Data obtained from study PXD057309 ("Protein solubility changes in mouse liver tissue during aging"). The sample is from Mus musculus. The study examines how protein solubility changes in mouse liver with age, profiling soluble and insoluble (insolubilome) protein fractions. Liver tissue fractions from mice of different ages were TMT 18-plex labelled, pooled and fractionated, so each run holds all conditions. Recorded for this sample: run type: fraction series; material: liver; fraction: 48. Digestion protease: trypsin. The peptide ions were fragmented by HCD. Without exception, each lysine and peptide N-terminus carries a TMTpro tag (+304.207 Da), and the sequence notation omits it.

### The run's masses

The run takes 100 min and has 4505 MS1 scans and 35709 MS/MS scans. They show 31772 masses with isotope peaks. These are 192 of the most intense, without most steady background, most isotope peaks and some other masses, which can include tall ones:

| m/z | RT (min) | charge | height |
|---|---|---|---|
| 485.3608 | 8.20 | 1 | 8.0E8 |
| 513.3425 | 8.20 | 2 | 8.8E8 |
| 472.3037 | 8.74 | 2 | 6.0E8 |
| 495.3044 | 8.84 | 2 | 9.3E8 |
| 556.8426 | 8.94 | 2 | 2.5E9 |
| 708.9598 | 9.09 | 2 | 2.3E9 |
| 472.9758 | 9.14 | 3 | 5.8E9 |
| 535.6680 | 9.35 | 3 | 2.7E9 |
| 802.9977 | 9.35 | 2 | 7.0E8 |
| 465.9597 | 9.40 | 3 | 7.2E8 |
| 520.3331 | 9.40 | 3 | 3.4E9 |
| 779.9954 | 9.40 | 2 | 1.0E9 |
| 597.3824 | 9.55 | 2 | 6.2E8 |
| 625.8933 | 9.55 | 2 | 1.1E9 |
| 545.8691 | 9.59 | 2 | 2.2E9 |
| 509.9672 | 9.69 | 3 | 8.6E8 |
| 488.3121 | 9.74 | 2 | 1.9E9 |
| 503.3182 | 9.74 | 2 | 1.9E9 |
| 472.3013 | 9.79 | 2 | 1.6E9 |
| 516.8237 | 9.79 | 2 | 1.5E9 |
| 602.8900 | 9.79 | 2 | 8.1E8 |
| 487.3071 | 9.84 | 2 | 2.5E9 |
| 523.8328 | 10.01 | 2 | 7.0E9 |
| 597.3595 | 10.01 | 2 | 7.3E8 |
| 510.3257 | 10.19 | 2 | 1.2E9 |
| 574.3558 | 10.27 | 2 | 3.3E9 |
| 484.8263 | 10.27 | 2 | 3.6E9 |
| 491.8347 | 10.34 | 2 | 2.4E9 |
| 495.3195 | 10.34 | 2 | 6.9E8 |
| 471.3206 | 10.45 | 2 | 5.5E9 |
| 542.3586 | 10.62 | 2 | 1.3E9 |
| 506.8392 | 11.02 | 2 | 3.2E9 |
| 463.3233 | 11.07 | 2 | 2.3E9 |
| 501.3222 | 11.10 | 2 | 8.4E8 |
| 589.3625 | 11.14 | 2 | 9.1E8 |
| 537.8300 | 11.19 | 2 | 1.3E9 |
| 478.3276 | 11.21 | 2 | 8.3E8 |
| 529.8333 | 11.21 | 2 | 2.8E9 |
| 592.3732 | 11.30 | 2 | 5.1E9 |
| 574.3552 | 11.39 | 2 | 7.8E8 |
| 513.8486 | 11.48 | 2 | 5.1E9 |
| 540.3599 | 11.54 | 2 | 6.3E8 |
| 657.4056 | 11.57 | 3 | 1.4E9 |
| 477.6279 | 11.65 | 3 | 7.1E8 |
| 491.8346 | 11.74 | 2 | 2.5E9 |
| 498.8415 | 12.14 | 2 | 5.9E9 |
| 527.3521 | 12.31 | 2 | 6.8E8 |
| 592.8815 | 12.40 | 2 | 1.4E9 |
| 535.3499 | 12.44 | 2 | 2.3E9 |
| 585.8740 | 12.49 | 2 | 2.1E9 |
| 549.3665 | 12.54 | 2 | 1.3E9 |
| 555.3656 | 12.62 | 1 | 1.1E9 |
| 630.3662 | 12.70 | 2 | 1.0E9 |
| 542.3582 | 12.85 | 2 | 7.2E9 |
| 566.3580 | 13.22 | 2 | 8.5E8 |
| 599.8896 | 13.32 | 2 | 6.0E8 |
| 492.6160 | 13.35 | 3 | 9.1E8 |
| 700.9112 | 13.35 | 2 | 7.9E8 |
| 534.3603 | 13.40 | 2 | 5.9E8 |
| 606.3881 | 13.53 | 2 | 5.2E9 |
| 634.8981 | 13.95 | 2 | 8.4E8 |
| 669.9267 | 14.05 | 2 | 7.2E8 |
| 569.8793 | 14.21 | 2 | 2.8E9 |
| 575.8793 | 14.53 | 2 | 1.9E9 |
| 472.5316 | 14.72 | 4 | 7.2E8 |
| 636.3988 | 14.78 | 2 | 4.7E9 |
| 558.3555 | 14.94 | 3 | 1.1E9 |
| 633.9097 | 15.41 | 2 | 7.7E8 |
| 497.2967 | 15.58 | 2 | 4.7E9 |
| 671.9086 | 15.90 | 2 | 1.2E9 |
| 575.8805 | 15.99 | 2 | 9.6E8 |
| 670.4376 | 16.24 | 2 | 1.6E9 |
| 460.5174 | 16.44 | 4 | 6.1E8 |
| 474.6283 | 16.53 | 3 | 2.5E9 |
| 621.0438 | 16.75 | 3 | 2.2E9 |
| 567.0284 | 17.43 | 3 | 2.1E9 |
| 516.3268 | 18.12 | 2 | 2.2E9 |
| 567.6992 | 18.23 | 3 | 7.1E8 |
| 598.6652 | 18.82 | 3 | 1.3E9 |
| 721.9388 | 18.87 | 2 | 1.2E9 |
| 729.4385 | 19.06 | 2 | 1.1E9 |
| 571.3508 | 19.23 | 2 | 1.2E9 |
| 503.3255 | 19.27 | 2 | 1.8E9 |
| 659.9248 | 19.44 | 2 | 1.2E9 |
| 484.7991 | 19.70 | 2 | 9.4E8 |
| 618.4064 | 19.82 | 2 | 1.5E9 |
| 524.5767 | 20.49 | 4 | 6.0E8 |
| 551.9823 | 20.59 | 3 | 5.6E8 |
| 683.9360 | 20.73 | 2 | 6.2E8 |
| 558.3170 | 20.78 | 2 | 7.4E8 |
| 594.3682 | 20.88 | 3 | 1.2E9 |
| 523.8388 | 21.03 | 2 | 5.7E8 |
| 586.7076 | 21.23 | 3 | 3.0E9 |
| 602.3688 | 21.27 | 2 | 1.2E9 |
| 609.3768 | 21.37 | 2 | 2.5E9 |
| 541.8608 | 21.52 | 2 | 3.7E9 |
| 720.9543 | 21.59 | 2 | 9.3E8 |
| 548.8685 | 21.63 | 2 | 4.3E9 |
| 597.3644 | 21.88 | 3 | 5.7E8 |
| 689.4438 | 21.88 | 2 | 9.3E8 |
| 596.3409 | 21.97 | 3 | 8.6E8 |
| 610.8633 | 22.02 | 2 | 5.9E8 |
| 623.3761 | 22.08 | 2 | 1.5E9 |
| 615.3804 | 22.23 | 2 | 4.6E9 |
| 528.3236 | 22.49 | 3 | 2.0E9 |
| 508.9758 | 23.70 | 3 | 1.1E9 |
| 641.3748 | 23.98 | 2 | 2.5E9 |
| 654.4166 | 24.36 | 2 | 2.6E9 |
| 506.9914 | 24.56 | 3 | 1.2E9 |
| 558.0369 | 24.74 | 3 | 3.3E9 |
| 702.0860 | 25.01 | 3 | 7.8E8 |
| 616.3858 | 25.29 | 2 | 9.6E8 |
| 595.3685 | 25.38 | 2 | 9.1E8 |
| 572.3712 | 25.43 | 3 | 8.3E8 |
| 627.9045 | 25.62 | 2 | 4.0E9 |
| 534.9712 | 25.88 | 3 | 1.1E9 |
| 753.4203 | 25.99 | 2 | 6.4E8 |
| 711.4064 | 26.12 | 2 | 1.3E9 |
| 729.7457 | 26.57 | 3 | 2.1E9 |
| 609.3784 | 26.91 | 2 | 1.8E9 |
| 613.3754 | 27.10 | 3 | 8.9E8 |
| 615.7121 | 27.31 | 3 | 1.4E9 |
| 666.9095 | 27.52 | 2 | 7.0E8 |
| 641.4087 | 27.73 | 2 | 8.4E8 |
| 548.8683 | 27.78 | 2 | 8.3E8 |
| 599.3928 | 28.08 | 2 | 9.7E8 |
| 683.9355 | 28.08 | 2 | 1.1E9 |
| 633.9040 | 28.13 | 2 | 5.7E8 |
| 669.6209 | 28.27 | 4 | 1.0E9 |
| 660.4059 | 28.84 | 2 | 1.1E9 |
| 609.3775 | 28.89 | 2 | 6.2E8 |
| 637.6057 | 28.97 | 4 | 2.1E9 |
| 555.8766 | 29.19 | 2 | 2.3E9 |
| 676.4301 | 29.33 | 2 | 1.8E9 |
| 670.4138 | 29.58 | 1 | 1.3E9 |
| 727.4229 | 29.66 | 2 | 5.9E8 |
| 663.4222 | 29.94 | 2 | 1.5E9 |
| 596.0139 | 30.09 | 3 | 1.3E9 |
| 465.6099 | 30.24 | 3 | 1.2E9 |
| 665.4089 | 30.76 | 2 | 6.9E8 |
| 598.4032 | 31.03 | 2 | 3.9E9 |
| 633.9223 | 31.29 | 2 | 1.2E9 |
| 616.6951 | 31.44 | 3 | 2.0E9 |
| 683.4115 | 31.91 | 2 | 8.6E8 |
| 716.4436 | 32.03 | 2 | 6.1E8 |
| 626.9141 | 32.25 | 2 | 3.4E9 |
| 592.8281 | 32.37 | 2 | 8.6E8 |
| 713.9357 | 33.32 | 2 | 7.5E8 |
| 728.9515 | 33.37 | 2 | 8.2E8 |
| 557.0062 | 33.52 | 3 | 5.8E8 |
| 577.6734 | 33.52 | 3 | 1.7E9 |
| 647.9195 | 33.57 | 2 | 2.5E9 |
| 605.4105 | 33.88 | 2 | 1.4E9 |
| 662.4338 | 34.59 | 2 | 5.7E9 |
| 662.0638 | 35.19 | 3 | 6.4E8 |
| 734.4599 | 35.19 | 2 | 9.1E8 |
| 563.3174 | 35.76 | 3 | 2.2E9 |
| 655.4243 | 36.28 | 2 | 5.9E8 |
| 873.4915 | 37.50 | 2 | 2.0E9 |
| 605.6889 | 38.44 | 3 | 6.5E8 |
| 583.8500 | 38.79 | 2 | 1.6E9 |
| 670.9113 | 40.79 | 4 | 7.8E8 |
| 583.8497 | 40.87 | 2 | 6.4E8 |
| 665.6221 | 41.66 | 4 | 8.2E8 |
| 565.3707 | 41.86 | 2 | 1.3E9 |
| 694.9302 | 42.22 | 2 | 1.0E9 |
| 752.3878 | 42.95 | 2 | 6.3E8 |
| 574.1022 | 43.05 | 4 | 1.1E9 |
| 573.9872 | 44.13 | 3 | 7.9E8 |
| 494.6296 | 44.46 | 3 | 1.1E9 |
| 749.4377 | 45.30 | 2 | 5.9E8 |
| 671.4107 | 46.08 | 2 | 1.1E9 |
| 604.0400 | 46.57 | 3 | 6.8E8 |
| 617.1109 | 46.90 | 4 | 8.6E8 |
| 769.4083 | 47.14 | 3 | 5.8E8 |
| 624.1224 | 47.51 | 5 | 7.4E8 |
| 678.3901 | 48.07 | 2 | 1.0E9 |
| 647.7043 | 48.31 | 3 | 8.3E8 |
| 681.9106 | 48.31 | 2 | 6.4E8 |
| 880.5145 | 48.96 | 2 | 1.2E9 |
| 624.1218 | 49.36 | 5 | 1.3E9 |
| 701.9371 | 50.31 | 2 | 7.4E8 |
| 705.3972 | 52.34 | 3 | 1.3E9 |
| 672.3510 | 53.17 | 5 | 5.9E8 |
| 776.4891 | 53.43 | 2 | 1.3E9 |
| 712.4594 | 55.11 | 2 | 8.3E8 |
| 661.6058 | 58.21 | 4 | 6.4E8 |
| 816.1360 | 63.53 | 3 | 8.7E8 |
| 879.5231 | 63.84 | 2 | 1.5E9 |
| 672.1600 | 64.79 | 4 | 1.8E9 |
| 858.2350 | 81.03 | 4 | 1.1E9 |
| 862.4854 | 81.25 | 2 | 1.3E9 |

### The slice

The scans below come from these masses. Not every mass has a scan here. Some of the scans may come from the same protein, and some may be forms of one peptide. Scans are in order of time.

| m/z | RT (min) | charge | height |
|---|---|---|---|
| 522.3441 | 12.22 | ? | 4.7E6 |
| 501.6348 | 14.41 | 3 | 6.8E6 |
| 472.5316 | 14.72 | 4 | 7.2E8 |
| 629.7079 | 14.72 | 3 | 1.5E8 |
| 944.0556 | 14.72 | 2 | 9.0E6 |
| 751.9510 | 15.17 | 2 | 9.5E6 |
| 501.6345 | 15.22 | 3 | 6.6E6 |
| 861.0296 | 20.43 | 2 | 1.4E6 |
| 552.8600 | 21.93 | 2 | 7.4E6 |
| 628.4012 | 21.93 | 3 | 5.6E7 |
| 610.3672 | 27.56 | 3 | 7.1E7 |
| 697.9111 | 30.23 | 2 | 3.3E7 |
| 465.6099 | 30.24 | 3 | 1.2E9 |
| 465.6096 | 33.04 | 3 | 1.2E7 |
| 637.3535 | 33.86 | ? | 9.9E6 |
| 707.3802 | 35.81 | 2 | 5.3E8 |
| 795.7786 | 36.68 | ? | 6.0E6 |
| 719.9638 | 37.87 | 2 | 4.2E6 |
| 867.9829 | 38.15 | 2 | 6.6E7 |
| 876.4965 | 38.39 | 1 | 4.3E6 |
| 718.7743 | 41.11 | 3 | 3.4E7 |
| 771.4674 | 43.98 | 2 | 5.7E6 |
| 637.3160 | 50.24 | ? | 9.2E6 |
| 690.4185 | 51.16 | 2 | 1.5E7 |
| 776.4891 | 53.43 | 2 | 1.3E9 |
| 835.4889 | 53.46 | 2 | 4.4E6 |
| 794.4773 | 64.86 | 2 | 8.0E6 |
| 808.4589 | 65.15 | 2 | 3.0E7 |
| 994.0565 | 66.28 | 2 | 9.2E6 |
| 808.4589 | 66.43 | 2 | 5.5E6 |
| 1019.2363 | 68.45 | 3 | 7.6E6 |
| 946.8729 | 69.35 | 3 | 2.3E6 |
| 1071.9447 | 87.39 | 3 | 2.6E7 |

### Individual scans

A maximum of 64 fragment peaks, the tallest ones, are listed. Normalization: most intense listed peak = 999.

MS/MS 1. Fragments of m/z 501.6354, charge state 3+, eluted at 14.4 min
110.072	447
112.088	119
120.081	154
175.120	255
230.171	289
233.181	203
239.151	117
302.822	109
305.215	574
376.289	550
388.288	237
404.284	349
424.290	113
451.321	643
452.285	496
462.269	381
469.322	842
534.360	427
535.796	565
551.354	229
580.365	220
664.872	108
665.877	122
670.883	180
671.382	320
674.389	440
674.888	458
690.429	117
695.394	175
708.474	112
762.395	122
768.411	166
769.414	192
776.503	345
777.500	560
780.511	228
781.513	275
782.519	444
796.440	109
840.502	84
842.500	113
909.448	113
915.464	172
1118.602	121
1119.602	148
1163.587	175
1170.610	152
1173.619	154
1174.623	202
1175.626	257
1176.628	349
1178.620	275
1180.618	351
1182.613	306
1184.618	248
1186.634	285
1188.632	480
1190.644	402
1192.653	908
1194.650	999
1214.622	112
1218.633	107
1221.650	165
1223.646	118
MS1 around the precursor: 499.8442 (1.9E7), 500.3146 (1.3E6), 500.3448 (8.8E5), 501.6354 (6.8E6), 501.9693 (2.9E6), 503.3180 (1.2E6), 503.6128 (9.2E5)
Peptide: FVRTDEK (fairly confident, 90%)
Source protein: Microsomal glutathione S-transferase 1 (Mgst1, Q91VS7)
Annotation: {"112.088": "imm. R-17", "120.081": "imm. F", "305.215": "tag ion", "424.290": "a1", "451.321": "y1", "452.285": "b1", "462.269": "b5^2", "551.354": "b2", "580.365": "y2", "690.429": "b3-17", "695.394": "y3", "796.440": "y4"}

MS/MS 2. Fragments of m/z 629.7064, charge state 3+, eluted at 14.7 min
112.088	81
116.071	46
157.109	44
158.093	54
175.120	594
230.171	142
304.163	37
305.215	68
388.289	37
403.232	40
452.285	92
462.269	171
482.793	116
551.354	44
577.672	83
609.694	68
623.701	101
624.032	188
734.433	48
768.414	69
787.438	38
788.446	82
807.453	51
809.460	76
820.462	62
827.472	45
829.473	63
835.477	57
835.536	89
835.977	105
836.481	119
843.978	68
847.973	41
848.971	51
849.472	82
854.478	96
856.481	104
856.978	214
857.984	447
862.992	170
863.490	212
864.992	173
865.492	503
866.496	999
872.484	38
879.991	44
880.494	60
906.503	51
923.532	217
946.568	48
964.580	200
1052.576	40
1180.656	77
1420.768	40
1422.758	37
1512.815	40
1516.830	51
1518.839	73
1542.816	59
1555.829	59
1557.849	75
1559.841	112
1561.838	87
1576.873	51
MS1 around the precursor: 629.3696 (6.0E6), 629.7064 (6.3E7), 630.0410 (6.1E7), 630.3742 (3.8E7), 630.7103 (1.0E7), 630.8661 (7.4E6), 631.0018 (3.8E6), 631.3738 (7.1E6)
Against scan 1, the neutral mass is about 384.21 Da heavier. Recurring here: scan 1's b1, b2 and b5^2. Shifted by that mass: that scan's y1 to 835.536 (y4 here), y2 to 964.580 (y5 here), y4 to 1180.656 (y7 here).
Peptide: FVRTDEKVER (confident, 99%)
Source protein: Microsomal glutathione S-transferase 1 (Mgst1, Q91VS7)
Annotation: {"112.088": "imm. R-17", "157.109": "y1-18", "158.093": "y1-17", "175.120": "y1", "304.163": "y2", "305.215": "tag ion", "403.232": "y3", "452.285": "b1", "462.269": "b5^2", "482.793": "y5^2", "551.354": "b2", "623.701": "prec-18^3", "624.032": "prec-17^3", "734.433": "b7-17^2", "835.536": "y4", "906.503": "b5-17", "923.532": "b5", "946.568": "y5-18", "964.580": "y5", "1052.576": "b6", "1180.656": "y7"}

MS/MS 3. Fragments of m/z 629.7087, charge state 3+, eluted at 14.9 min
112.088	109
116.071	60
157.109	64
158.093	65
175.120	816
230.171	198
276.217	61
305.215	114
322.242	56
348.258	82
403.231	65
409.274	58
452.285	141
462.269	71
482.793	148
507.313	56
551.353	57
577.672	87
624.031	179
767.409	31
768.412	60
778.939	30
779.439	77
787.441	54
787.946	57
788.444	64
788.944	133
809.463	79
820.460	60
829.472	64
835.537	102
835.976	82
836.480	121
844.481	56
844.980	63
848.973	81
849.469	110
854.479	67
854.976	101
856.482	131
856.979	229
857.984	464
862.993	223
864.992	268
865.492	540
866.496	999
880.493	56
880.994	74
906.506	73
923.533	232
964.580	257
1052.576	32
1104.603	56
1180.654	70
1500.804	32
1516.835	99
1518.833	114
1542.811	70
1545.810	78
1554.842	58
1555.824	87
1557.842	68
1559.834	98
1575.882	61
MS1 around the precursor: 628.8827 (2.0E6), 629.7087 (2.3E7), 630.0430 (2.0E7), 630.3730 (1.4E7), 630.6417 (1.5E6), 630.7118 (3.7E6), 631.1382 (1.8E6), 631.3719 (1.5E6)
The same precursor as scan 2 and at about the same time. The peaks in common include scan 2's b5^2, b6, y1, y3, y4, y5, y5^2 and y7.
Peptide: FVRTDEKVER (confident, 99%)
Source protein: Microsomal glutathione S-transferase 1 (Mgst1, Q91VS7)
Annotation: {"112.088": "imm. R-17", "157.109": "y1-18", "158.093": "y1-17", "175.120": "y1", "305.215": "tag ion", "403.231": "y3", "452.285": "b1", "462.269": "b5^2", "482.793": "y5^2", "551.353": "b2", "624.031": "prec-17^3", "835.537": "y4", "906.506": "b5-17", "923.533": "b5", "964.580": "y5", "1052.576": "b6", "1180.654": "y7"}

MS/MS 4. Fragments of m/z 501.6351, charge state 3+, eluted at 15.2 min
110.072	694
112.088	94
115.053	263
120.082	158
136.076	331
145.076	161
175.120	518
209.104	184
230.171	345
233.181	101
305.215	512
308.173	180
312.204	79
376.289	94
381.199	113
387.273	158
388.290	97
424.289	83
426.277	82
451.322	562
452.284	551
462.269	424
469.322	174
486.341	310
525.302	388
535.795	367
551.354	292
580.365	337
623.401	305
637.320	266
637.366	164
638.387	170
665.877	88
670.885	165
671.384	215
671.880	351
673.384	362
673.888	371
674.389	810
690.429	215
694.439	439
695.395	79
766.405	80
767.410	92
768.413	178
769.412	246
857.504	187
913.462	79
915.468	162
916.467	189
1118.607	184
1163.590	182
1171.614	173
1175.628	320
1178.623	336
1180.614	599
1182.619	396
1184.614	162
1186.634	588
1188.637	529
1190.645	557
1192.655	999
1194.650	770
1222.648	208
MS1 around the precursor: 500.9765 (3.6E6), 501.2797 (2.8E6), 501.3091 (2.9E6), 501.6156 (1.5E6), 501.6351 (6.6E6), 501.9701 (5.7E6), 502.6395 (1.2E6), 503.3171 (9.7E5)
The same precursor as scan 1. The peaks in common include scan 1's b1, b2, b5^2, y1, y2 and y3.
Peptide: FVRTDEK (fairly confident, 90%)
Source protein: Microsomal glutathione S-transferase 1 (Mgst1, Q91VS7)
Annotation: {"112.088": "imm. R-17", "120.082": "imm. F", "305.215": "tag ion", "424.289": "a1", "451.322": "y1", "452.284": "b1", "462.269": "b5^2", "551.354": "b2", "580.365": "y2", "690.429": "b3-17", "695.395": "y3"}

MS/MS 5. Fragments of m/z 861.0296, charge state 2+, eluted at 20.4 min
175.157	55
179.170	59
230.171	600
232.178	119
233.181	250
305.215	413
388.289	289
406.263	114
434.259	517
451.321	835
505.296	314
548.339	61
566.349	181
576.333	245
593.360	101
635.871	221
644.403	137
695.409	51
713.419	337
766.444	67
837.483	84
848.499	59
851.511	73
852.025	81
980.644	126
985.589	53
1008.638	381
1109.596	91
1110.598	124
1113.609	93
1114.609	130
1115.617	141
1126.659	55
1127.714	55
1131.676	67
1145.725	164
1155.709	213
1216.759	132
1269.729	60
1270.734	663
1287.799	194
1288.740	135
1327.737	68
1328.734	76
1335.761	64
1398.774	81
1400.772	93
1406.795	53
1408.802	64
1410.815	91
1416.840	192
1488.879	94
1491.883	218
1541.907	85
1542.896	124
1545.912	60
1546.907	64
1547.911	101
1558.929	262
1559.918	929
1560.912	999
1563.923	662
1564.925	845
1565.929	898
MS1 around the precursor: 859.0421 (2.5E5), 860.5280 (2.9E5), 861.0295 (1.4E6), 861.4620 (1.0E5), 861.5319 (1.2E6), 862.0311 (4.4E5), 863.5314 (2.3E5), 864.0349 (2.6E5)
Peptide: EAAKFDK (confident, 99%)
Source protein: Thioredoxin reductase 1, cytoplasmic (Txnrd1, Q9JMH6)
Annotation: {"305.215": "tag ion", "406.263": "a1", "434.259": "b1", "451.321": "y1", "505.296": "b2", "548.339": "a3", "566.349": "y2", "576.333": "b3", "635.871": "b6^2", "644.403": "y6^2", "695.409": "y3-18", "713.419": "y3", "766.444": "int AKFD", "852.025": "prec-18^2", "980.644": "a4", "1008.638": "b4", "1127.714": "y4-18", "1145.725": "y4", "1155.709": "b5", "1216.759": "y5", "1270.734": "b6", "1287.799": "y6"}

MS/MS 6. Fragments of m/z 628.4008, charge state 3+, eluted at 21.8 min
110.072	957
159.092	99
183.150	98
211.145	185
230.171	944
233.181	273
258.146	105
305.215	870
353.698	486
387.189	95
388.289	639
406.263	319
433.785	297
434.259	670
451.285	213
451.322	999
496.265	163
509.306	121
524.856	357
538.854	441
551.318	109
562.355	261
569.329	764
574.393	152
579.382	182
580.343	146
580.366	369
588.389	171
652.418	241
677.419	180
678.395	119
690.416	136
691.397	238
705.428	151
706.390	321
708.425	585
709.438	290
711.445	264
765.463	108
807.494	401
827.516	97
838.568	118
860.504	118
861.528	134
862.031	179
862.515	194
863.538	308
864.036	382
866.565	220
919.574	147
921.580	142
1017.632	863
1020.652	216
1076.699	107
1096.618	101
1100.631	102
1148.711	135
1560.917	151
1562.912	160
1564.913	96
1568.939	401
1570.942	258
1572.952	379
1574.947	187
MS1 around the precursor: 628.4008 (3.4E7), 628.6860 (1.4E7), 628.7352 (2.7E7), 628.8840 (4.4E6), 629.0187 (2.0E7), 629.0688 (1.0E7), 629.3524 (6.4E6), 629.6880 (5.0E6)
Peptide: EKPLVQEK (confident, 99%)
Source protein: Zyxin (Zyx, Q62523)
Annotation: {"305.215": "tag ion", "406.263": "a1", "433.785": "b2^2", "434.259": "b1", "451.322": "y1", "538.854": "b4^2", "562.355": "y2-18", "579.382": "b5-18^2", "580.366": "y2", "588.389": "b5^2", "652.418": "b6^2", "690.416": "y3-18", "691.397": "y3-17", "708.425": "y3", "807.494": "y4", "838.568": "a2", "866.565": "b2", "1017.632": "y6", "1076.699": "b4"}

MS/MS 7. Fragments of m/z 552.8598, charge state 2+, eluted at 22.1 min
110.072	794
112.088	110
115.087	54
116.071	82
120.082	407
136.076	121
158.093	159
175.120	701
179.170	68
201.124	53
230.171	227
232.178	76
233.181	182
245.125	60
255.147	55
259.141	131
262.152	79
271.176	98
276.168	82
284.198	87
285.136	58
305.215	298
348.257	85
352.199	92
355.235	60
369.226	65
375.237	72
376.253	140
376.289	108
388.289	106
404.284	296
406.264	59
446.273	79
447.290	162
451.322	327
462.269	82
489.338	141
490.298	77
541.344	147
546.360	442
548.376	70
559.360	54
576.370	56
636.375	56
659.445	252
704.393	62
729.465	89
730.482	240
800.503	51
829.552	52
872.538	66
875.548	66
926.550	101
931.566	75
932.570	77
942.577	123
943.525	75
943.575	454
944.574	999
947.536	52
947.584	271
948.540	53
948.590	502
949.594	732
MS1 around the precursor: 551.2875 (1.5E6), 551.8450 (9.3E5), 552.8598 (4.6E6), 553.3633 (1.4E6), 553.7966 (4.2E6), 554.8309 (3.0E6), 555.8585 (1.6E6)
Peptide: AAVIAVTR (confident, 99%)
Source protein: Pyruvate kinase PKLR (Pklr, P53657)
Annotation: {"112.088": "imm. R-17", "158.093": "y1-17", "175.120": "y1", "259.141": "y2-17", "271.176": "y5-18^2", "276.168": "y2", "284.198": "int AVI", "305.215": "tag ion", "348.257": "a1", "355.235": "int AVIA", "375.237": "y3", "376.253": "b1", "446.273": "y4", "447.290": "b2", "541.344": "y5-18", "546.360": "b3", "559.360": "y5", "659.445": "b4", "729.465": "y7", "730.482": "b5", "829.552": "b6"}

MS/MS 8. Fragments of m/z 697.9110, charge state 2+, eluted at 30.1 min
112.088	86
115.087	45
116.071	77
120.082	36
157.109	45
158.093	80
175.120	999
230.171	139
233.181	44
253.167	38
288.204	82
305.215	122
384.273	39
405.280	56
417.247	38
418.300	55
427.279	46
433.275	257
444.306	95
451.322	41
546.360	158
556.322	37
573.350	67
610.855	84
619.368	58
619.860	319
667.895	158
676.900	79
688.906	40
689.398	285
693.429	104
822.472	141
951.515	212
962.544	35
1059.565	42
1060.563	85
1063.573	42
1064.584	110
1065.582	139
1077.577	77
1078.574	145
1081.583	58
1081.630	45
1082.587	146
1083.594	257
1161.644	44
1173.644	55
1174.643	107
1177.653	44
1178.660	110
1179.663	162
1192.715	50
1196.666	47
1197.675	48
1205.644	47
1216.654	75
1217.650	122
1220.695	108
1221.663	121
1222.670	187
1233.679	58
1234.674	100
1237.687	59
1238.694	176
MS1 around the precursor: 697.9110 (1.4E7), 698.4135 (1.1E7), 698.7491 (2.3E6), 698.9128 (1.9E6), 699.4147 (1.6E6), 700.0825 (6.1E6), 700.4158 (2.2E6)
Peptide: QLFEELRR (confident, 99%)
Source protein: Pyruvate kinase PKLR (Pklr, P53657) (or a close relative)
Annotation: {"112.088": "imm. R-17", "120.082": "imm. F", "157.109": "y1-18", "158.093": "y1-17", "175.120": "y1", "305.215": "tag ion", "405.280": "a1", "427.279": "y3-17", "433.275": "b1", "444.306": "y3", "546.360": "b2", "556.322": "y4-17", "573.350": "y4", "610.855": "b7^2", "688.906": "prec-18^2", "689.398": "prec-17^2", "693.429": "b3", "822.472": "b4", "951.515": "b5", "962.544": "y7", "1220.695": "b7"}

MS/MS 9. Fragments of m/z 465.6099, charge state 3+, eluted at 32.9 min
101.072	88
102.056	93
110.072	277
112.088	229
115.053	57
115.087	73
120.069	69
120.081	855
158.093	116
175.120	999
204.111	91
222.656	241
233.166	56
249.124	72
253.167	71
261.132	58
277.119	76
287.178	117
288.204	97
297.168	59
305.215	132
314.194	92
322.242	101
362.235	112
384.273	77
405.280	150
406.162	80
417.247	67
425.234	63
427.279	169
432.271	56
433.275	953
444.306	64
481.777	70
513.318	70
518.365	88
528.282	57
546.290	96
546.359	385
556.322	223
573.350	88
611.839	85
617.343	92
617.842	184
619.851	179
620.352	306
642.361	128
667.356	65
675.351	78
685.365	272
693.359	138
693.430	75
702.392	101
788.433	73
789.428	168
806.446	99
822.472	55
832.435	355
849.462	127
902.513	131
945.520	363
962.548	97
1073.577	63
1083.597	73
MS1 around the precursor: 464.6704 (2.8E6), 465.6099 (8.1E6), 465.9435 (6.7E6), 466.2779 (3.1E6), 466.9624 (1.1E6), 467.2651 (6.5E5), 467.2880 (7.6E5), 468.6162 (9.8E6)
The same neutral mass as scan 8, in a different charge state, but 3 min later. Recurring here: that scan's b1, b2, b3, b4, y1, y3, y4 and y7.
Peptide: QLFEELRR (confident, 99%)
Source protein: Pyruvate kinase PKLR (Pklr, P53657) (or a close relative)
Annotation: {"101.072": "imm. Q", "102.056": "imm. E", "112.088": "imm. R-17", "120.081": "imm. F", "158.093": "y1-17", "175.120": "y1", "222.656": "y3^2", "249.124": "int FE-28", "277.119": "int FE", "287.178": "y4^2", "305.215": "tag ion", "314.194": "y2-17", "405.280": "a1", "406.162": "int FEE", "425.234": "y6^2", "427.279": "y3-17", "433.275": "b1", "444.306": "y3", "481.777": "y7^2", "518.365": "a2", "528.282": "int EELR", "546.359": "b2", "556.322": "y4-17", "573.350": "y4", "685.365": "y5-17", "693.430": "b3", "702.392": "y5", "822.472": "b4", "832.435": "y6-17", "849.462": "y6", "945.520": "y7-17", "962.548": "y7"}

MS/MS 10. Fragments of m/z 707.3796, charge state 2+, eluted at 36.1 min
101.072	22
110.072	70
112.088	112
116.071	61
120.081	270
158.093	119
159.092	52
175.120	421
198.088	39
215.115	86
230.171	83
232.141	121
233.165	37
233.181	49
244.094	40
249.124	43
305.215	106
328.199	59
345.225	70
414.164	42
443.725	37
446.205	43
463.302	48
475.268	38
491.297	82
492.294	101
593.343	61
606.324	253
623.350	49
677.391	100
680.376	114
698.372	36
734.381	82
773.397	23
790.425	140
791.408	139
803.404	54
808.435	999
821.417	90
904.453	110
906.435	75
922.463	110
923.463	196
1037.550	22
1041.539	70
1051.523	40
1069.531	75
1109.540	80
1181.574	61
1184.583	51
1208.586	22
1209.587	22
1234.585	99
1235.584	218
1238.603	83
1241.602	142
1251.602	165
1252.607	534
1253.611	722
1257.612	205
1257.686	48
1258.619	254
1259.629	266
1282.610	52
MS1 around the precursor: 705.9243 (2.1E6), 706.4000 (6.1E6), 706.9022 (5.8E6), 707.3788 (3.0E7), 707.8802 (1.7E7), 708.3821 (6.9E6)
Peptide: WDQSTFIGR (fairly confident, 90%) or WDQSTFLGR (doubtful, 5%)
The I/L forms fit the peaks equally well.
Source protein: Sideroflexin-1 (Sfxn1, Q99JR1) (or a close relative)
Annotation, taking the likeliest candidate: {"101.072": "imm. Q", "112.088": "imm. R-17", "120.081": "imm. F", "158.093": "y1-17", "159.092": "imm. W", "175.120": "y1", "215.115": "y2-17", "232.141": "y2", "244.094": "int DQ", "249.124": "int TF", "305.215": "tag ion", "328.199": "y3-17", "345.225": "y3", "463.302": "a1", "475.268": "y4-17", "491.297": "b1", "492.294": "y4", "593.343": "y5", "606.324": "b2", "680.376": "y6", "698.372": "prec-18^2", "734.381": "b3", "790.425": "y7-18", "791.408": "y7-17", "803.404": "b4-18", "808.435": "y7", "821.417": "b4", "904.453": "b5-18", "906.435": "y8-17", "922.463": "b5", "923.463": "y8", "1041.539": "a6", "1051.523": "b6-18", "1069.531": "b6"}

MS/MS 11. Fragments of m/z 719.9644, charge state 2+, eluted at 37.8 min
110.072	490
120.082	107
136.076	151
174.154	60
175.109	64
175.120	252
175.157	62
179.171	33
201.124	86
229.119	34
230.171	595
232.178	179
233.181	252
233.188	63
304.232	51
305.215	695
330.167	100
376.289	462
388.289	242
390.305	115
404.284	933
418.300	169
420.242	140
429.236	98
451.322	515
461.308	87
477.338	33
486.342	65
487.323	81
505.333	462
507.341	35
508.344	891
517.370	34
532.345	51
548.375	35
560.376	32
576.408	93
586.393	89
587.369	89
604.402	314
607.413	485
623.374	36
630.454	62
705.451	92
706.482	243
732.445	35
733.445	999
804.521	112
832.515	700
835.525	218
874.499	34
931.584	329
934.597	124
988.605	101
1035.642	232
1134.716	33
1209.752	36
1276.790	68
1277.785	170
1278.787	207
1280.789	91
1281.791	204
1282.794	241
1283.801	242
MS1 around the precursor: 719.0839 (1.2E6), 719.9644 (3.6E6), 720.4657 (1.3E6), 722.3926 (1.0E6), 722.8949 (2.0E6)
Peptide: VTVEVVGK (confident, 99%)
Source protein: Endoribonuclease Dicer (Dicer1, Q8R418)
Annotation: {"201.124": "int TV", "229.119": "int VE", "305.215": "tag ion", "330.167": "int TVE", "376.289": "a1", "404.284": "b1", "429.236": "int TVEV", "451.322": "y1", "477.338": "a2", "487.323": "b2-18", "505.333": "b2", "508.344": "y2", "576.408": "a3", "586.393": "b3-18", "604.402": "b3", "607.413": "y3", "705.451": "a4", "706.482": "y4", "733.445": "b4", "804.521": "a5", "832.515": "b5", "835.525": "y5", "931.584": "b6", "934.597": "y6", "988.605": "b7", "1035.642": "y7"}

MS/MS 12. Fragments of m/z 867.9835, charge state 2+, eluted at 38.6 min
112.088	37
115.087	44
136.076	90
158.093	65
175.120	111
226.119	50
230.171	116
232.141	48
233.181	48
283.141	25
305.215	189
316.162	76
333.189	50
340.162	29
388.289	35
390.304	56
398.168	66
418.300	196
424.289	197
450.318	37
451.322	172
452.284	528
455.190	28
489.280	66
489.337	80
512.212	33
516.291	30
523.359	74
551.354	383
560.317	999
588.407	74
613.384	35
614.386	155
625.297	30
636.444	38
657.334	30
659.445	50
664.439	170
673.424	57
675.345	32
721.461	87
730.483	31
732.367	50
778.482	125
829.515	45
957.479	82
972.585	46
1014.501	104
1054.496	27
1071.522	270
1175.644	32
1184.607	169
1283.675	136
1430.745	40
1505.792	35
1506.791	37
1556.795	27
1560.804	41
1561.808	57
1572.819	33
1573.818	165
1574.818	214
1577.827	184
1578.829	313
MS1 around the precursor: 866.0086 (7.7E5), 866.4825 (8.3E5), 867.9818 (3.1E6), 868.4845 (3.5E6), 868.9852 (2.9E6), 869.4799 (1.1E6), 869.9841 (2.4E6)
Peptide: FVIGGPQGDAGVTGR (confident, 99%)
Source protein: S-adenosylmethionine synthase isoform type-1 (Mat1a, Q91X83)
Annotation: {"112.088": "imm. R-17", "158.093": "y1-17", "175.120": "y1", "226.119": "int PQ", "232.141": "y2", "283.141": "int GPQ", "305.215": "tag ion", "316.162": "y3-17", "333.189": "y3", "340.162": "int GGPQ", "398.168": "int PQGD", "424.289": "a1", "452.284": "b1", "489.280": "y5", "523.359": "a2", "551.354": "b2", "560.317": "y6", "636.444": "a3", "657.334": "y7-18", "664.439": "b3", "675.345": "y7", "721.461": "b4", "732.367": "y8", "778.482": "b5", "957.479": "y10", "1014.501": "y11", "1054.496": "y12-17", "1071.522": "y12", "1175.644": "b9", "1184.607": "y13", "1283.675": "y14"}

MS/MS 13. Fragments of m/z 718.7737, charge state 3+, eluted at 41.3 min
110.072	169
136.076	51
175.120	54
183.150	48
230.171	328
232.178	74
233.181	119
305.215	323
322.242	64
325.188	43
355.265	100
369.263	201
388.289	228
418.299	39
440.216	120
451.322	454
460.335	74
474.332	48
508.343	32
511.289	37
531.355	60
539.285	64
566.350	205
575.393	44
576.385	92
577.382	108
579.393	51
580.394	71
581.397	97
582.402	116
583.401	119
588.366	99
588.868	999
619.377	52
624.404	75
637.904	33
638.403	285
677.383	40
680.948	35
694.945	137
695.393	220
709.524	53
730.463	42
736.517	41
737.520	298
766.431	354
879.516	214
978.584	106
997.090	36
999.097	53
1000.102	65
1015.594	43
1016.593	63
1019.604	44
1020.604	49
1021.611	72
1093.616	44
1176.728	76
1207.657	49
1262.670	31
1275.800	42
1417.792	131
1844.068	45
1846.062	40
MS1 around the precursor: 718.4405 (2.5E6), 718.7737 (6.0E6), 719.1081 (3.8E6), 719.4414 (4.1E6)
Peptide: KPINDVLAEDK (confident, 99%)
Source protein: Small ribosomal subunit protein mS22 (Mrps22, Q9CXW2)
Annotation: {"305.215": "tag ion", "325.188": "int PIN", "369.263": "b1^2", "440.216": "int PIND", "451.322": "y1", "474.332": "b3^2", "531.355": "b4^2", "539.285": "int PINDV", "566.350": "y2", "588.868": "b5^2", "638.403": "b6^2", "677.383": "y3-18", "694.945": "b7^2", "695.393": "y3", "709.524": "a1", "730.463": "b8^2", "737.520": "b1", "766.431": "y4", "879.516": "y5", "978.584": "y6", "1093.616": "y7", "1176.728": "b5", "1207.657": "y8", "1275.800": "b6", "1417.792": "y10"}

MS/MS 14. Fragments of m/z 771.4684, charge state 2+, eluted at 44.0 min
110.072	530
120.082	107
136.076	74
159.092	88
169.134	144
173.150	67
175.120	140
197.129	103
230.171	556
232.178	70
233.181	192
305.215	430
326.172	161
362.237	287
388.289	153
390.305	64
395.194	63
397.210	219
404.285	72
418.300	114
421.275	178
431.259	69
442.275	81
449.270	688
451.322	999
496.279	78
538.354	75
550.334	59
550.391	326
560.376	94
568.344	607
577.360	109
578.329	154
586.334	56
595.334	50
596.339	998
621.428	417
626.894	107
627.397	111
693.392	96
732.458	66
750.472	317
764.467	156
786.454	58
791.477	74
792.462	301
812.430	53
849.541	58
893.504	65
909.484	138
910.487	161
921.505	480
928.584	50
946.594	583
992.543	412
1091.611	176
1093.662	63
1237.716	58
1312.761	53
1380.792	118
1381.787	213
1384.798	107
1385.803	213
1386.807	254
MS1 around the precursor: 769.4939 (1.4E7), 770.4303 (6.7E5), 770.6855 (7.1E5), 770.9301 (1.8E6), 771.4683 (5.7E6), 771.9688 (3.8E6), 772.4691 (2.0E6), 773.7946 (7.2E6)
Peptide: GSFPVEAVK (confident, 99%)
Source protein: Pyruvate kinase PKLR (Pklr, P53657)
Annotation: {"120.082": "imm. F", "169.134": "int PV-28", "197.129": "int PV", "305.215": "tag ion", "326.172": "int PVE", "362.237": "b1", "397.210": "int PVEA", "421.275": "a2", "431.259": "b2-18", "449.270": "b2", "451.322": "y1", "496.279": "int PVEAV", "550.391": "y2", "568.344": "a3", "578.329": "b3-18", "596.339": "b3", "621.428": "y3", "693.392": "b4", "732.458": "y4-18", "750.472": "y4", "764.467": "a5", "792.462": "b5", "849.541": "y5", "893.504": "a6", "921.505": "b6", "928.584": "y6-18", "946.594": "y6", "992.543": "b7", "1091.611": "b8", "1093.662": "y7"}

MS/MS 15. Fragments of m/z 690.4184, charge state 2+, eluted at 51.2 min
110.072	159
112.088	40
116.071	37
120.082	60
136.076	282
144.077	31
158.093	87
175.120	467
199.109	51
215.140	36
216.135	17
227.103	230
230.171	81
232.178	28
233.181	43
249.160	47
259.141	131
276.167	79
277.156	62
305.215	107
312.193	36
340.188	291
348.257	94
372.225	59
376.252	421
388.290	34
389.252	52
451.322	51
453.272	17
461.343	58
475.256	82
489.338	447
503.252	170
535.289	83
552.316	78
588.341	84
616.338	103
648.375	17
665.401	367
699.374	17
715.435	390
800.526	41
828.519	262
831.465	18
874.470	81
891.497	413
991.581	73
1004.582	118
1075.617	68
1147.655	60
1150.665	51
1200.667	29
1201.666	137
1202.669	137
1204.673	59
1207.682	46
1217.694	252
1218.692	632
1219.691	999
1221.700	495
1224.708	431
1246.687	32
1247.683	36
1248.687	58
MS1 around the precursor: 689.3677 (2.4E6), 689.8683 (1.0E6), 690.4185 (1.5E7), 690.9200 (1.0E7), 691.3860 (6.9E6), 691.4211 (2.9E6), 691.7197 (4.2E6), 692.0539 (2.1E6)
Peptide: AIPEIYLTR (confident, 99%)
Source protein: Plexin-B1 (Plxnb1, Q8CJH3) (or a close relative)
Annotation: {"112.088": "imm. R-17", "136.076": "imm. Y", "158.093": "y1-17", "175.120": "y1", "199.109": "int PE-28", "215.140": "int LT", "227.103": "int PE", "249.160": "int IY-28", "259.141": "y2-17", "276.167": "y2", "277.156": "int IY", "305.215": "tag ion", "340.188": "int IPE", "348.257": "a1", "372.225": "y3-17", "376.252": "b1", "389.252": "y3", "453.272": "int IPEI", "461.343": "a2", "489.338": "b2", "503.252": "int PEIY", "535.289": "y4-17", "552.316": "y4", "616.338": "int PEIYL", "648.375": "y5-17", "665.401": "y5", "715.435": "b4", "800.526": "a5", "828.519": "b5", "874.470": "y7-17", "891.497": "y7", "991.581": "b6", "1004.582": "y8"}

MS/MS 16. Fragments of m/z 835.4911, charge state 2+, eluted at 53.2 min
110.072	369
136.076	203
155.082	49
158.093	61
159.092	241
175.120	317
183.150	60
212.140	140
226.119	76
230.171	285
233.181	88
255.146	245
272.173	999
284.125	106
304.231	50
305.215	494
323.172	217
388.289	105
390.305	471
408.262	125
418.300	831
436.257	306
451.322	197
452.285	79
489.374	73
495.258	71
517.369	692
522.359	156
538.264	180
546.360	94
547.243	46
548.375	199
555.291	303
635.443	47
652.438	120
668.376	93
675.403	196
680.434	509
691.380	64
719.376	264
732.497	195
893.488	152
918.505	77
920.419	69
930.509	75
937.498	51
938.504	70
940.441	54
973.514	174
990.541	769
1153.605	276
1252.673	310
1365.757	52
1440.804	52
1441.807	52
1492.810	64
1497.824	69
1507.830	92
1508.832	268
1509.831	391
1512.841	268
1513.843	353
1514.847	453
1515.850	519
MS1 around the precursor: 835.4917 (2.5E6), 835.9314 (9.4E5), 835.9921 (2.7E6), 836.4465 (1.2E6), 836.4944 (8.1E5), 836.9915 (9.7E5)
Peptide: IVYPPQLPGEPR (confident, 99%)
Source protein: Large ribosomal subunit protein uL22m (Mrpl22, Q8BU88)
Annotation: {"136.076": "imm. Y", "155.082": "int PG", "158.093": "y1-17", "175.120": "y1", "226.119": "int PQ", "255.146": "y2-17", "272.173": "y2", "284.125": "int PGE", "305.215": "tag ion", "323.172": "int PPQ", "390.305": "a1", "418.300": "b1", "436.257": "int PPQL", "489.374": "a2", "517.369": "b2", "538.264": "y5-17", "555.291": "y5", "652.438": "a3", "668.376": "y6", "680.434": "b3", "893.488": "y8", "973.514": "y9-17", "990.541": "y9", "1153.605": "y10", "1252.673": "y11"}

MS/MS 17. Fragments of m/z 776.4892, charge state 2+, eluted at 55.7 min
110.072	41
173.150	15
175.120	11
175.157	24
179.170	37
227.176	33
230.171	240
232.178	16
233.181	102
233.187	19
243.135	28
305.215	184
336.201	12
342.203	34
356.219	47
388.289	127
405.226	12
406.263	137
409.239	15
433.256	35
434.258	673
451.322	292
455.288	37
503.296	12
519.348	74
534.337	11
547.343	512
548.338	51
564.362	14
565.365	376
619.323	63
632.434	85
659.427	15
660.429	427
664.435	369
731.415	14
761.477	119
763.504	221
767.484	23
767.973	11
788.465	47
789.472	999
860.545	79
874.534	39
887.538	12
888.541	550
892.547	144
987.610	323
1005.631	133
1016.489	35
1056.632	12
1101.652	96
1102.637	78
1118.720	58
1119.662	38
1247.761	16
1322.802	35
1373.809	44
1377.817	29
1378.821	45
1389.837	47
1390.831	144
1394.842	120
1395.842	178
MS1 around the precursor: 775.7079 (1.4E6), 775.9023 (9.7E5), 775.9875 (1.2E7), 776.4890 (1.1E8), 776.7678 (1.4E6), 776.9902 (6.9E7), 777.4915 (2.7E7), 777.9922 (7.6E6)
Peptide: ELLEVVNK (confident, 99%)
Source protein: S-adenosylmethionine synthase isoform type-1 (Mat1a, Q91X83)
Annotation: {"227.176": "int LL", "243.135": "int LE", "305.215": "tag ion", "342.203": "int LEV", "356.219": "int LLE", "406.263": "a1", "434.258": "b1", "451.322": "y1", "455.288": "int LLEV", "519.348": "a2", "547.343": "b2", "548.338": "y2-17", "565.365": "y2", "632.434": "a3", "660.429": "b3", "664.435": "y3", "761.477": "a4", "763.504": "y4", "767.484": "prec-18^2", "767.973": "prec-17^2", "789.472": "b4", "860.545": "a5", "874.534": "y5-18", "888.541": "b5", "892.547": "y5", "987.610": "b6", "1005.631": "y6", "1101.652": "b7", "1118.720": "y7"}

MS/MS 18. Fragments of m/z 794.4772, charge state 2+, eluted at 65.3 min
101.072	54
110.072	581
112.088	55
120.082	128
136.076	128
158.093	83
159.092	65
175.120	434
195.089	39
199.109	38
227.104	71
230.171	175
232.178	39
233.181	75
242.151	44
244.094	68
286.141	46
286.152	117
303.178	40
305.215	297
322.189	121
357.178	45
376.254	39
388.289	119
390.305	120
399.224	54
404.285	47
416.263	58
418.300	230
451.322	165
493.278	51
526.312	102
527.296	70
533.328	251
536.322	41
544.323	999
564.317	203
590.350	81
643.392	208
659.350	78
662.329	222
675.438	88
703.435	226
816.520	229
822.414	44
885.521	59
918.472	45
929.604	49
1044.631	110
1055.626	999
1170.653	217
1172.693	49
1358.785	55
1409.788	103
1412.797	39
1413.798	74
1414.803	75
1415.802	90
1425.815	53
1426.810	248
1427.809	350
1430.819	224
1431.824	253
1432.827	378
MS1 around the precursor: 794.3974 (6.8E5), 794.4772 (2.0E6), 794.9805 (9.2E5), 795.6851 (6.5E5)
Peptide: IDGLLIDQIQR (confident, 99%)
Source protein: Small ribosomal subunit protein mS22 (Mrps22, Q9CXW2)
Annotation: {"101.072": "imm. Q", "112.088": "imm. R-17", "158.093": "y1-17", "175.120": "y1", "242.151": "int QI", "244.094": "int DQ", "286.141": "int DGL", "286.152": "y2-17", "303.178": "y2", "305.215": "tag ion", "357.178": "int IDQ", "390.305": "a1", "399.224": "int DGLL", "416.263": "y3", "418.300": "b1", "526.312": "y4-18", "527.296": "y4-17", "533.328": "b2", "544.323": "y4", "590.350": "b3", "659.350": "y5", "675.438": "a4", "703.435": "b4", "816.520": "b5", "885.521": "y7", "929.604": "b6", "1044.631": "b7", "1055.626": "y9", "1170.653": "y10", "1172.693": "b8"}

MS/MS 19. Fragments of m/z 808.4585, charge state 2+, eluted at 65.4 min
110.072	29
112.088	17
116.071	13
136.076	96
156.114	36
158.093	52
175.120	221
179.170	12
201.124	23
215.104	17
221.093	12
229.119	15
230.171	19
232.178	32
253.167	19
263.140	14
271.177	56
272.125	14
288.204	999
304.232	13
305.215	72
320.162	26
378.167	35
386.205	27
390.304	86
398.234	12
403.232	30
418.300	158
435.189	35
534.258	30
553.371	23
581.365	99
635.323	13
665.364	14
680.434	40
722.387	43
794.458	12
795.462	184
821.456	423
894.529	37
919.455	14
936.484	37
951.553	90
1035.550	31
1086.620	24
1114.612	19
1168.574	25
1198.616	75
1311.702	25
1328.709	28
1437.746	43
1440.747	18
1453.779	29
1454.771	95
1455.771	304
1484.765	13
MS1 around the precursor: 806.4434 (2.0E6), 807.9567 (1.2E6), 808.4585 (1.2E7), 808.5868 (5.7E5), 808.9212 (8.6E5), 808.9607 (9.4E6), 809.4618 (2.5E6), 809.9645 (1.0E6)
Peptide: LYVDVGYVDLR (confident, 99%)
Source protein: Solute carrier organic anion transporter family member 1B2 (Slco1b2, Q9JJL3)
Annotation: {"112.088": "imm. R-17", "136.076": "imm. Y", "158.093": "y1-17", "175.120": "y1", "201.124": "int DL-28", "215.104": "int VD", "221.093": "int GY", "229.119": "int DL", "263.140": "int YV", "271.177": "y2-17", "272.125": "int DVG", "288.204": "y2", "305.215": "tag ion", "320.162": "int VGY", "378.167": "int YVD", "386.205": "y3-17", "390.304": "a1", "403.232": "y3", "418.300": "b1", "435.189": "int DVGY", "553.371": "a2", "581.365": "b2", "665.364": "y5", "680.434": "b3", "722.387": "y6", "795.462": "b4", "821.456": "y7", "894.529": "b5", "919.455": "y8-17", "936.484": "y8", "951.553": "b6", "1035.550": "y9", "1086.620": "a7", "1114.612": "b7", "1198.616": "y10", "1328.709": "b9"}

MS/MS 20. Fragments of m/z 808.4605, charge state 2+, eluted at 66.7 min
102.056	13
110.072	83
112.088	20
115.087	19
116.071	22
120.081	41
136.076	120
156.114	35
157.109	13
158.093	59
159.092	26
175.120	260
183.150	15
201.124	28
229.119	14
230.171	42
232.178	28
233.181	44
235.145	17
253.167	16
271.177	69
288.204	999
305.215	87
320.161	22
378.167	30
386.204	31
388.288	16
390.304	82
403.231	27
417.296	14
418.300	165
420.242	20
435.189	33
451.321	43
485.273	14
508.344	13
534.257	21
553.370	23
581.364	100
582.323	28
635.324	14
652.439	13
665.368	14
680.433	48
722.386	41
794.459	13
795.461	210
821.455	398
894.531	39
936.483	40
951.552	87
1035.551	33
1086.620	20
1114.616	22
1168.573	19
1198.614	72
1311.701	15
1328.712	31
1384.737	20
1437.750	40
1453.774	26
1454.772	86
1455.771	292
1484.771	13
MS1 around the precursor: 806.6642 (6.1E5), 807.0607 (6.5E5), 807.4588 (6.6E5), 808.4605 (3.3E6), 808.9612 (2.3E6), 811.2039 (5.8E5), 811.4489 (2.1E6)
The same precursor as scan 19. Recurring here: scan 19's y2, y3, y5, y6, y7, y8, y9 and y10.
Peptide: LYVDVGYVDLR (confident, 99%)
Source protein: Solute carrier organic anion transporter family member 1B2 (Slco1b2, Q9JJL3)
Annotation: {"112.088": "imm. R-17", "136.076": "imm. Y", "157.109": "y1-18", "158.093": "y1-17", "175.120": "y1", "201.124": "int DL-28", "229.119": "int DL", "271.177": "y2-17", "288.204": "y2", "305.215": "tag ion", "320.161": "int VGY", "378.167": "int YVD", "386.204": "y3-17", "390.304": "a1", "403.231": "y3", "418.300": "b1", "435.189": "int DVGY", "485.273": "y4-17", "553.370": "a2", "581.364": "b2", "652.439": "a3", "665.368": "y5", "680.433": "b3", "722.386": "y6", "795.461": "b4", "821.455": "y7", "894.531": "b5", "936.483": "y8", "951.552": "b6", "1035.551": "y9", "1086.620": "a7", "1114.616": "b7", "1198.614": "y10", "1328.712": "b9"}

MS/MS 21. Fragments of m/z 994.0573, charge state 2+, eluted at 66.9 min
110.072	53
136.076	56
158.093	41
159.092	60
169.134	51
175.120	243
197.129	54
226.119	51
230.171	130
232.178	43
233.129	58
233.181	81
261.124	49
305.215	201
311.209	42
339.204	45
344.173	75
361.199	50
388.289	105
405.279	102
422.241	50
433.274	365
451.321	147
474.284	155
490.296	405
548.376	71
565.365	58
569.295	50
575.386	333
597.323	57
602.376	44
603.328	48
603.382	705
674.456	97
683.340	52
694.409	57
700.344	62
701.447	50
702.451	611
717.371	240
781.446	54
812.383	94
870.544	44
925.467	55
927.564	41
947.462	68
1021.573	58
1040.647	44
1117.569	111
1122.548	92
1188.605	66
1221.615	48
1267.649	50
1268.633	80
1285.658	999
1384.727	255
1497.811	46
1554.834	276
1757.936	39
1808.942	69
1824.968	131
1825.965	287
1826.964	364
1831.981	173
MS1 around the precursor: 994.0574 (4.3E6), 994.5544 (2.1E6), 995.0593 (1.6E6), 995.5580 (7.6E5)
Peptide: QGIVPAGLTENELWR (confident, 99%)
Source protein: Sideroflexin-1 (Sfxn1, Q99JR1)
Annotation: {"158.093": "y1-17", "159.092": "imm. W", "169.134": "int VP-28", "175.120": "y1", "197.129": "int VP", "226.119": "int PAG", "305.215": "tag ion", "339.204": "int PAGL", "344.173": "y2-17", "361.199": "y2", "405.279": "a1", "433.274": "b1", "474.284": "y3", "490.296": "b2", "569.295": "int PAGLTE", "575.386": "a3", "603.328": "y4", "603.382": "b3", "674.456": "a4", "700.344": "y5-17", "702.451": "b4", "717.371": "y5", "870.544": "b6", "927.564": "b7", "947.462": "y7", "1040.647": "b8", "1117.569": "y9", "1188.605": "y10", "1267.649": "y11-18", "1268.633": "y11-17", "1285.658": "y11", "1384.727": "y12", "1497.811": "y13", "1554.834": "y14"}

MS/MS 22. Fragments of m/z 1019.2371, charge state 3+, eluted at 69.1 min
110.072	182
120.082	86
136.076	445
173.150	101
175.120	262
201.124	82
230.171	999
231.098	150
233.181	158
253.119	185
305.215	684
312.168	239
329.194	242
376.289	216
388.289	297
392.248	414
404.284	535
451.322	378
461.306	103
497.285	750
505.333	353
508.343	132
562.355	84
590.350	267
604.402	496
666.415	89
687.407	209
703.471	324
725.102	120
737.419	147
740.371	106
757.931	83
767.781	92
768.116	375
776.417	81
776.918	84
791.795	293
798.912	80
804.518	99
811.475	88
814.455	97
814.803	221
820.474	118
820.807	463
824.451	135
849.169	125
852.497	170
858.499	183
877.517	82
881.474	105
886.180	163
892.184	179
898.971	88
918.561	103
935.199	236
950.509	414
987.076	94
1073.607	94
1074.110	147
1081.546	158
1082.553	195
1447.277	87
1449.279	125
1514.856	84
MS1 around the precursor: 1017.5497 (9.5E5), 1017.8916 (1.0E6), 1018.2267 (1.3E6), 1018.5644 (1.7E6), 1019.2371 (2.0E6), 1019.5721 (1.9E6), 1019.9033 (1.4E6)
Peptide: VGEFSGANKEKLEASITEYA (fairly confident, 90%)
Source protein: Thioredoxin (Txn, P10639)
Annotation: {"120.082": "imm. F", "136.076": "imm. Y", "253.119": "y2", "305.215": "tag ion", "376.289": "a1", "404.284": "b1", "461.306": "b2", "562.355": "a3", "590.350": "b3", "737.419": "b4", "814.455": "b10^2", "824.451": "b5", "881.474": "b6"}

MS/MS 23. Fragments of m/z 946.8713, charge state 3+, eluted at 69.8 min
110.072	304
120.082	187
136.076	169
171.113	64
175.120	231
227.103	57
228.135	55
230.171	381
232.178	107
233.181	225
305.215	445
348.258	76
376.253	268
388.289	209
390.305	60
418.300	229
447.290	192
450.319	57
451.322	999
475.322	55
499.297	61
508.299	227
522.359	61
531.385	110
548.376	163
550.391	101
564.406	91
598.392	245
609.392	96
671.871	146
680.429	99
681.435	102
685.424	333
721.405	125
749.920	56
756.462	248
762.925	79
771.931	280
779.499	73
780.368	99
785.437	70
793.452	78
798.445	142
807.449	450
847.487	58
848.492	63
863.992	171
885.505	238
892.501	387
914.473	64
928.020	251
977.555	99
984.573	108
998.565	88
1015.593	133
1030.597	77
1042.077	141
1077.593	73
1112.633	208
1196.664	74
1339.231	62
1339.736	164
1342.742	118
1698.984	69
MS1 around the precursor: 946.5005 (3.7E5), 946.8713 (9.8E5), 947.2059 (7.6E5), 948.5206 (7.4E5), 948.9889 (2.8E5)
Peptide: AAPLSRDPTEVTAIGAVEASFK (confident, 99%)
Source protein: Pyruvate kinase PKLR (Pklr, P53657)
Annotation: {"120.082": "imm. F", "171.113": "int IG", "228.135": "int GAV", "305.215": "tag ion", "348.258": "a1", "376.253": "b1", "447.290": "b2", "451.322": "y1", "499.297": "b7-18^2", "508.299": "b7^2", "598.392": "y2", "671.871": "b10^2", "685.424": "y3", "721.405": "b11^2", "756.462": "y4", "762.925": "b12-18^2", "771.931": "b12^2", "798.445": "b13-18^2", "807.449": "b13^2", "863.992": "b14^2", "885.505": "y5", "892.501": "b15^2", "928.020": "b16^2", "977.555": "b17^2", "984.573": "y6", "998.565": "b7-17", "1015.593": "b7", "1042.077": "b18^2", "1077.593": "b19^2", "1196.664": "y20^2", "1342.742": "b10"}

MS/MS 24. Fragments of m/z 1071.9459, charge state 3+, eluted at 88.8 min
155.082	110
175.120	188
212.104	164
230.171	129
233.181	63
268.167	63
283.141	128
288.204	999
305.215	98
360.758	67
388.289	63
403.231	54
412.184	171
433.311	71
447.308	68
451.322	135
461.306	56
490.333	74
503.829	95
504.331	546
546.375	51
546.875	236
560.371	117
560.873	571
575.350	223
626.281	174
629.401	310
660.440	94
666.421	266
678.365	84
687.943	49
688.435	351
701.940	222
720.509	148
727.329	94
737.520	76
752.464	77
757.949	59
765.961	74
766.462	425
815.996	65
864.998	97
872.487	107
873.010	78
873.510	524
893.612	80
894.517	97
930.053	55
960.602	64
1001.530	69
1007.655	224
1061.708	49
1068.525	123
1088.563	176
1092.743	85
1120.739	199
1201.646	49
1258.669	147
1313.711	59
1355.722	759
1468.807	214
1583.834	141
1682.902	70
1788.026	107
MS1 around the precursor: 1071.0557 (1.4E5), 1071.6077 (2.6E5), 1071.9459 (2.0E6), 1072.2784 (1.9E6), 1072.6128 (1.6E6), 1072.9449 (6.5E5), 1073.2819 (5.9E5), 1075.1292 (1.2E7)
Peptide: KGVNLPNAEVDLPGLSEQDLLDLR (confident, 99%)
Source protein: Pyruvate kinase PKLR (Pklr, P53657)
Annotation: {"155.082": "int PG", "175.120": "y1", "212.104": "int PN", "268.167": "int LPG", "283.141": "int PNA", "288.204": "y2", "305.215": "tag ion", "403.231": "y3", "412.184": "int PNAE", "447.308": "b3^2", "504.331": "b4^2", "560.873": "b5^2", "626.281": "int PNAEVD", "629.401": "y5", "666.421": "b7^2", "678.365": "y12^2", "701.940": "b8^2", "737.520": "b1", "757.949": "b9-17^2", "766.462": "b9^2", "815.996": "b10^2", "864.998": "b11-17^2", "872.487": "y7", "873.510": "b11^2", "893.612": "b3", "930.053": "b12^2", "1001.530": "y8", "1007.655": "b4", "1088.563": "y9", "1092.743": "a5", "1120.739": "b5", "1201.646": "y10", "1258.669": "y11", "1355.722": "y12", "1468.807": "y13", "1583.834": "y14", "1682.902": "y15"}

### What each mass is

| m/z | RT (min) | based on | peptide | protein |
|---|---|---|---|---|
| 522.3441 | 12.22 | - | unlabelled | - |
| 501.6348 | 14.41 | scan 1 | FVRTDEK | Mgst1 |
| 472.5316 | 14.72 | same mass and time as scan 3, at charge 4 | FVRTDEKVER | Mgst1 |
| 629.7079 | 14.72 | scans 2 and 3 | FVRTDEKVER | Mgst1 |
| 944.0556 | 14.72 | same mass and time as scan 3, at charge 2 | FVRTDEKVER | Mgst1 |
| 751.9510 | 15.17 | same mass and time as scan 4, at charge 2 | FVRTDEK | Mgst1 |
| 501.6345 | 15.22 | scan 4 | FVRTDEK | Mgst1 |
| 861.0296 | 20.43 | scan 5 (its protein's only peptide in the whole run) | EAAKFDK | Txnrd1 (rests on one peptide) |
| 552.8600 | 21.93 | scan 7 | AAVIAVTR | Pklr |
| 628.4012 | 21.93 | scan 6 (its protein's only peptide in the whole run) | EKPLVQEK | Zyx (rests on one peptide) |
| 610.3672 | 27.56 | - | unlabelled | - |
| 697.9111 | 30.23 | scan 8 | QLFEELRR | Pklr (or a close relative) |
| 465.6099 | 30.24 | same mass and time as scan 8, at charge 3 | QLFEELRR | Pklr (or a close relative) |
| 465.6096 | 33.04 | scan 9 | QLFEELRR | Pklr (or a close relative) |
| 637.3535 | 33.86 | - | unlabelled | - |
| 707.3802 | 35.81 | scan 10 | WDQSTFIGR | Sfxn1 (or a close relative) |
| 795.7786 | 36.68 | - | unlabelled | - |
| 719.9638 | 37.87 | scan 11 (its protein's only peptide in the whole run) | VTVEVVGK | Dicer1 (rests on one peptide) |
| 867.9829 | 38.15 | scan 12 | FVIGGPQGDAGVTGR | Mat1a |
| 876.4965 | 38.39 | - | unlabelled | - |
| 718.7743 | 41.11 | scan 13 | KPINDVLAEDK | Mrps22 |
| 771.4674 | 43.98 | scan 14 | GSFPVEAVK | Pklr |
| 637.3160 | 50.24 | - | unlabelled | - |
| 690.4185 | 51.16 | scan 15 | AIPEIYLTR | Plxnb1 (or a close relative) |
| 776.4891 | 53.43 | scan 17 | ELLEVVNK | Mat1a |
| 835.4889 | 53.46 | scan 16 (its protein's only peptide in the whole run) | IVYPPQLPGEPR | Mrpl22 (rests on one peptide) |
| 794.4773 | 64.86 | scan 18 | IDGLLIDQIQR | Mrps22 |
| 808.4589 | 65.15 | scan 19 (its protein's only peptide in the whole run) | LYVDVGYVDLR | Slco1b2 (rests on one peptide) |
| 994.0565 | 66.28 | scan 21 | QGIVPAGLTENELWR | Sfxn1 |
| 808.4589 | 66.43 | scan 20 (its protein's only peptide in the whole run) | LYVDVGYVDLR | Slco1b2 (rests on one peptide) |
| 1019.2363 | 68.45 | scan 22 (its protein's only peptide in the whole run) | VGEFSGANKEKLEASITEYA | Txn (rests on one peptide) |
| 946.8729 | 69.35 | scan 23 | AAPLSRDPTEVTAIGAVEASFK | Pklr |
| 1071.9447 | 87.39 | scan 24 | KGVNLPNAEVDLPGLSEQDLLDLR | Pklr |

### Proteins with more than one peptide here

- Scans 1, 2, 3 and 4: 2 peptides of Microsomal glutathione S-transferase 1 (Mgst1, Q91VS7). These scans cover residues 62-71 of its 155 residues.
- Scans 7, 8, 9, 14, 23 and 24: 5 peptides of Pyruvate kinase PKLR (Pklr, P53657). These scans cover residues 250-273, 411-419, 436-465 and 491-498 of its 574 residues. 1 of the peptides could also come from a close relative.
- Scans 10 and 21: 2 peptides of Sideroflexin-1 (Sfxn1, Q99JR1). These scans cover residues 16-24 and 56-70 of its 322 residues. 1 of the peptides could also come from a close relative.
- Scans 12 and 17: 2 peptides of S-adenosylmethionine synthase isoform type-1 (Mat1a, Q91X83). These scans cover residues 251-265 and 345-352 of its 396 residues.
- Scans 13 and 18: 2 peptides of Small ribosomal subunit protein mS22 (Mrps22, Q9CXW2). These scans cover residues 135-145 and 280-290 of its 359 residues.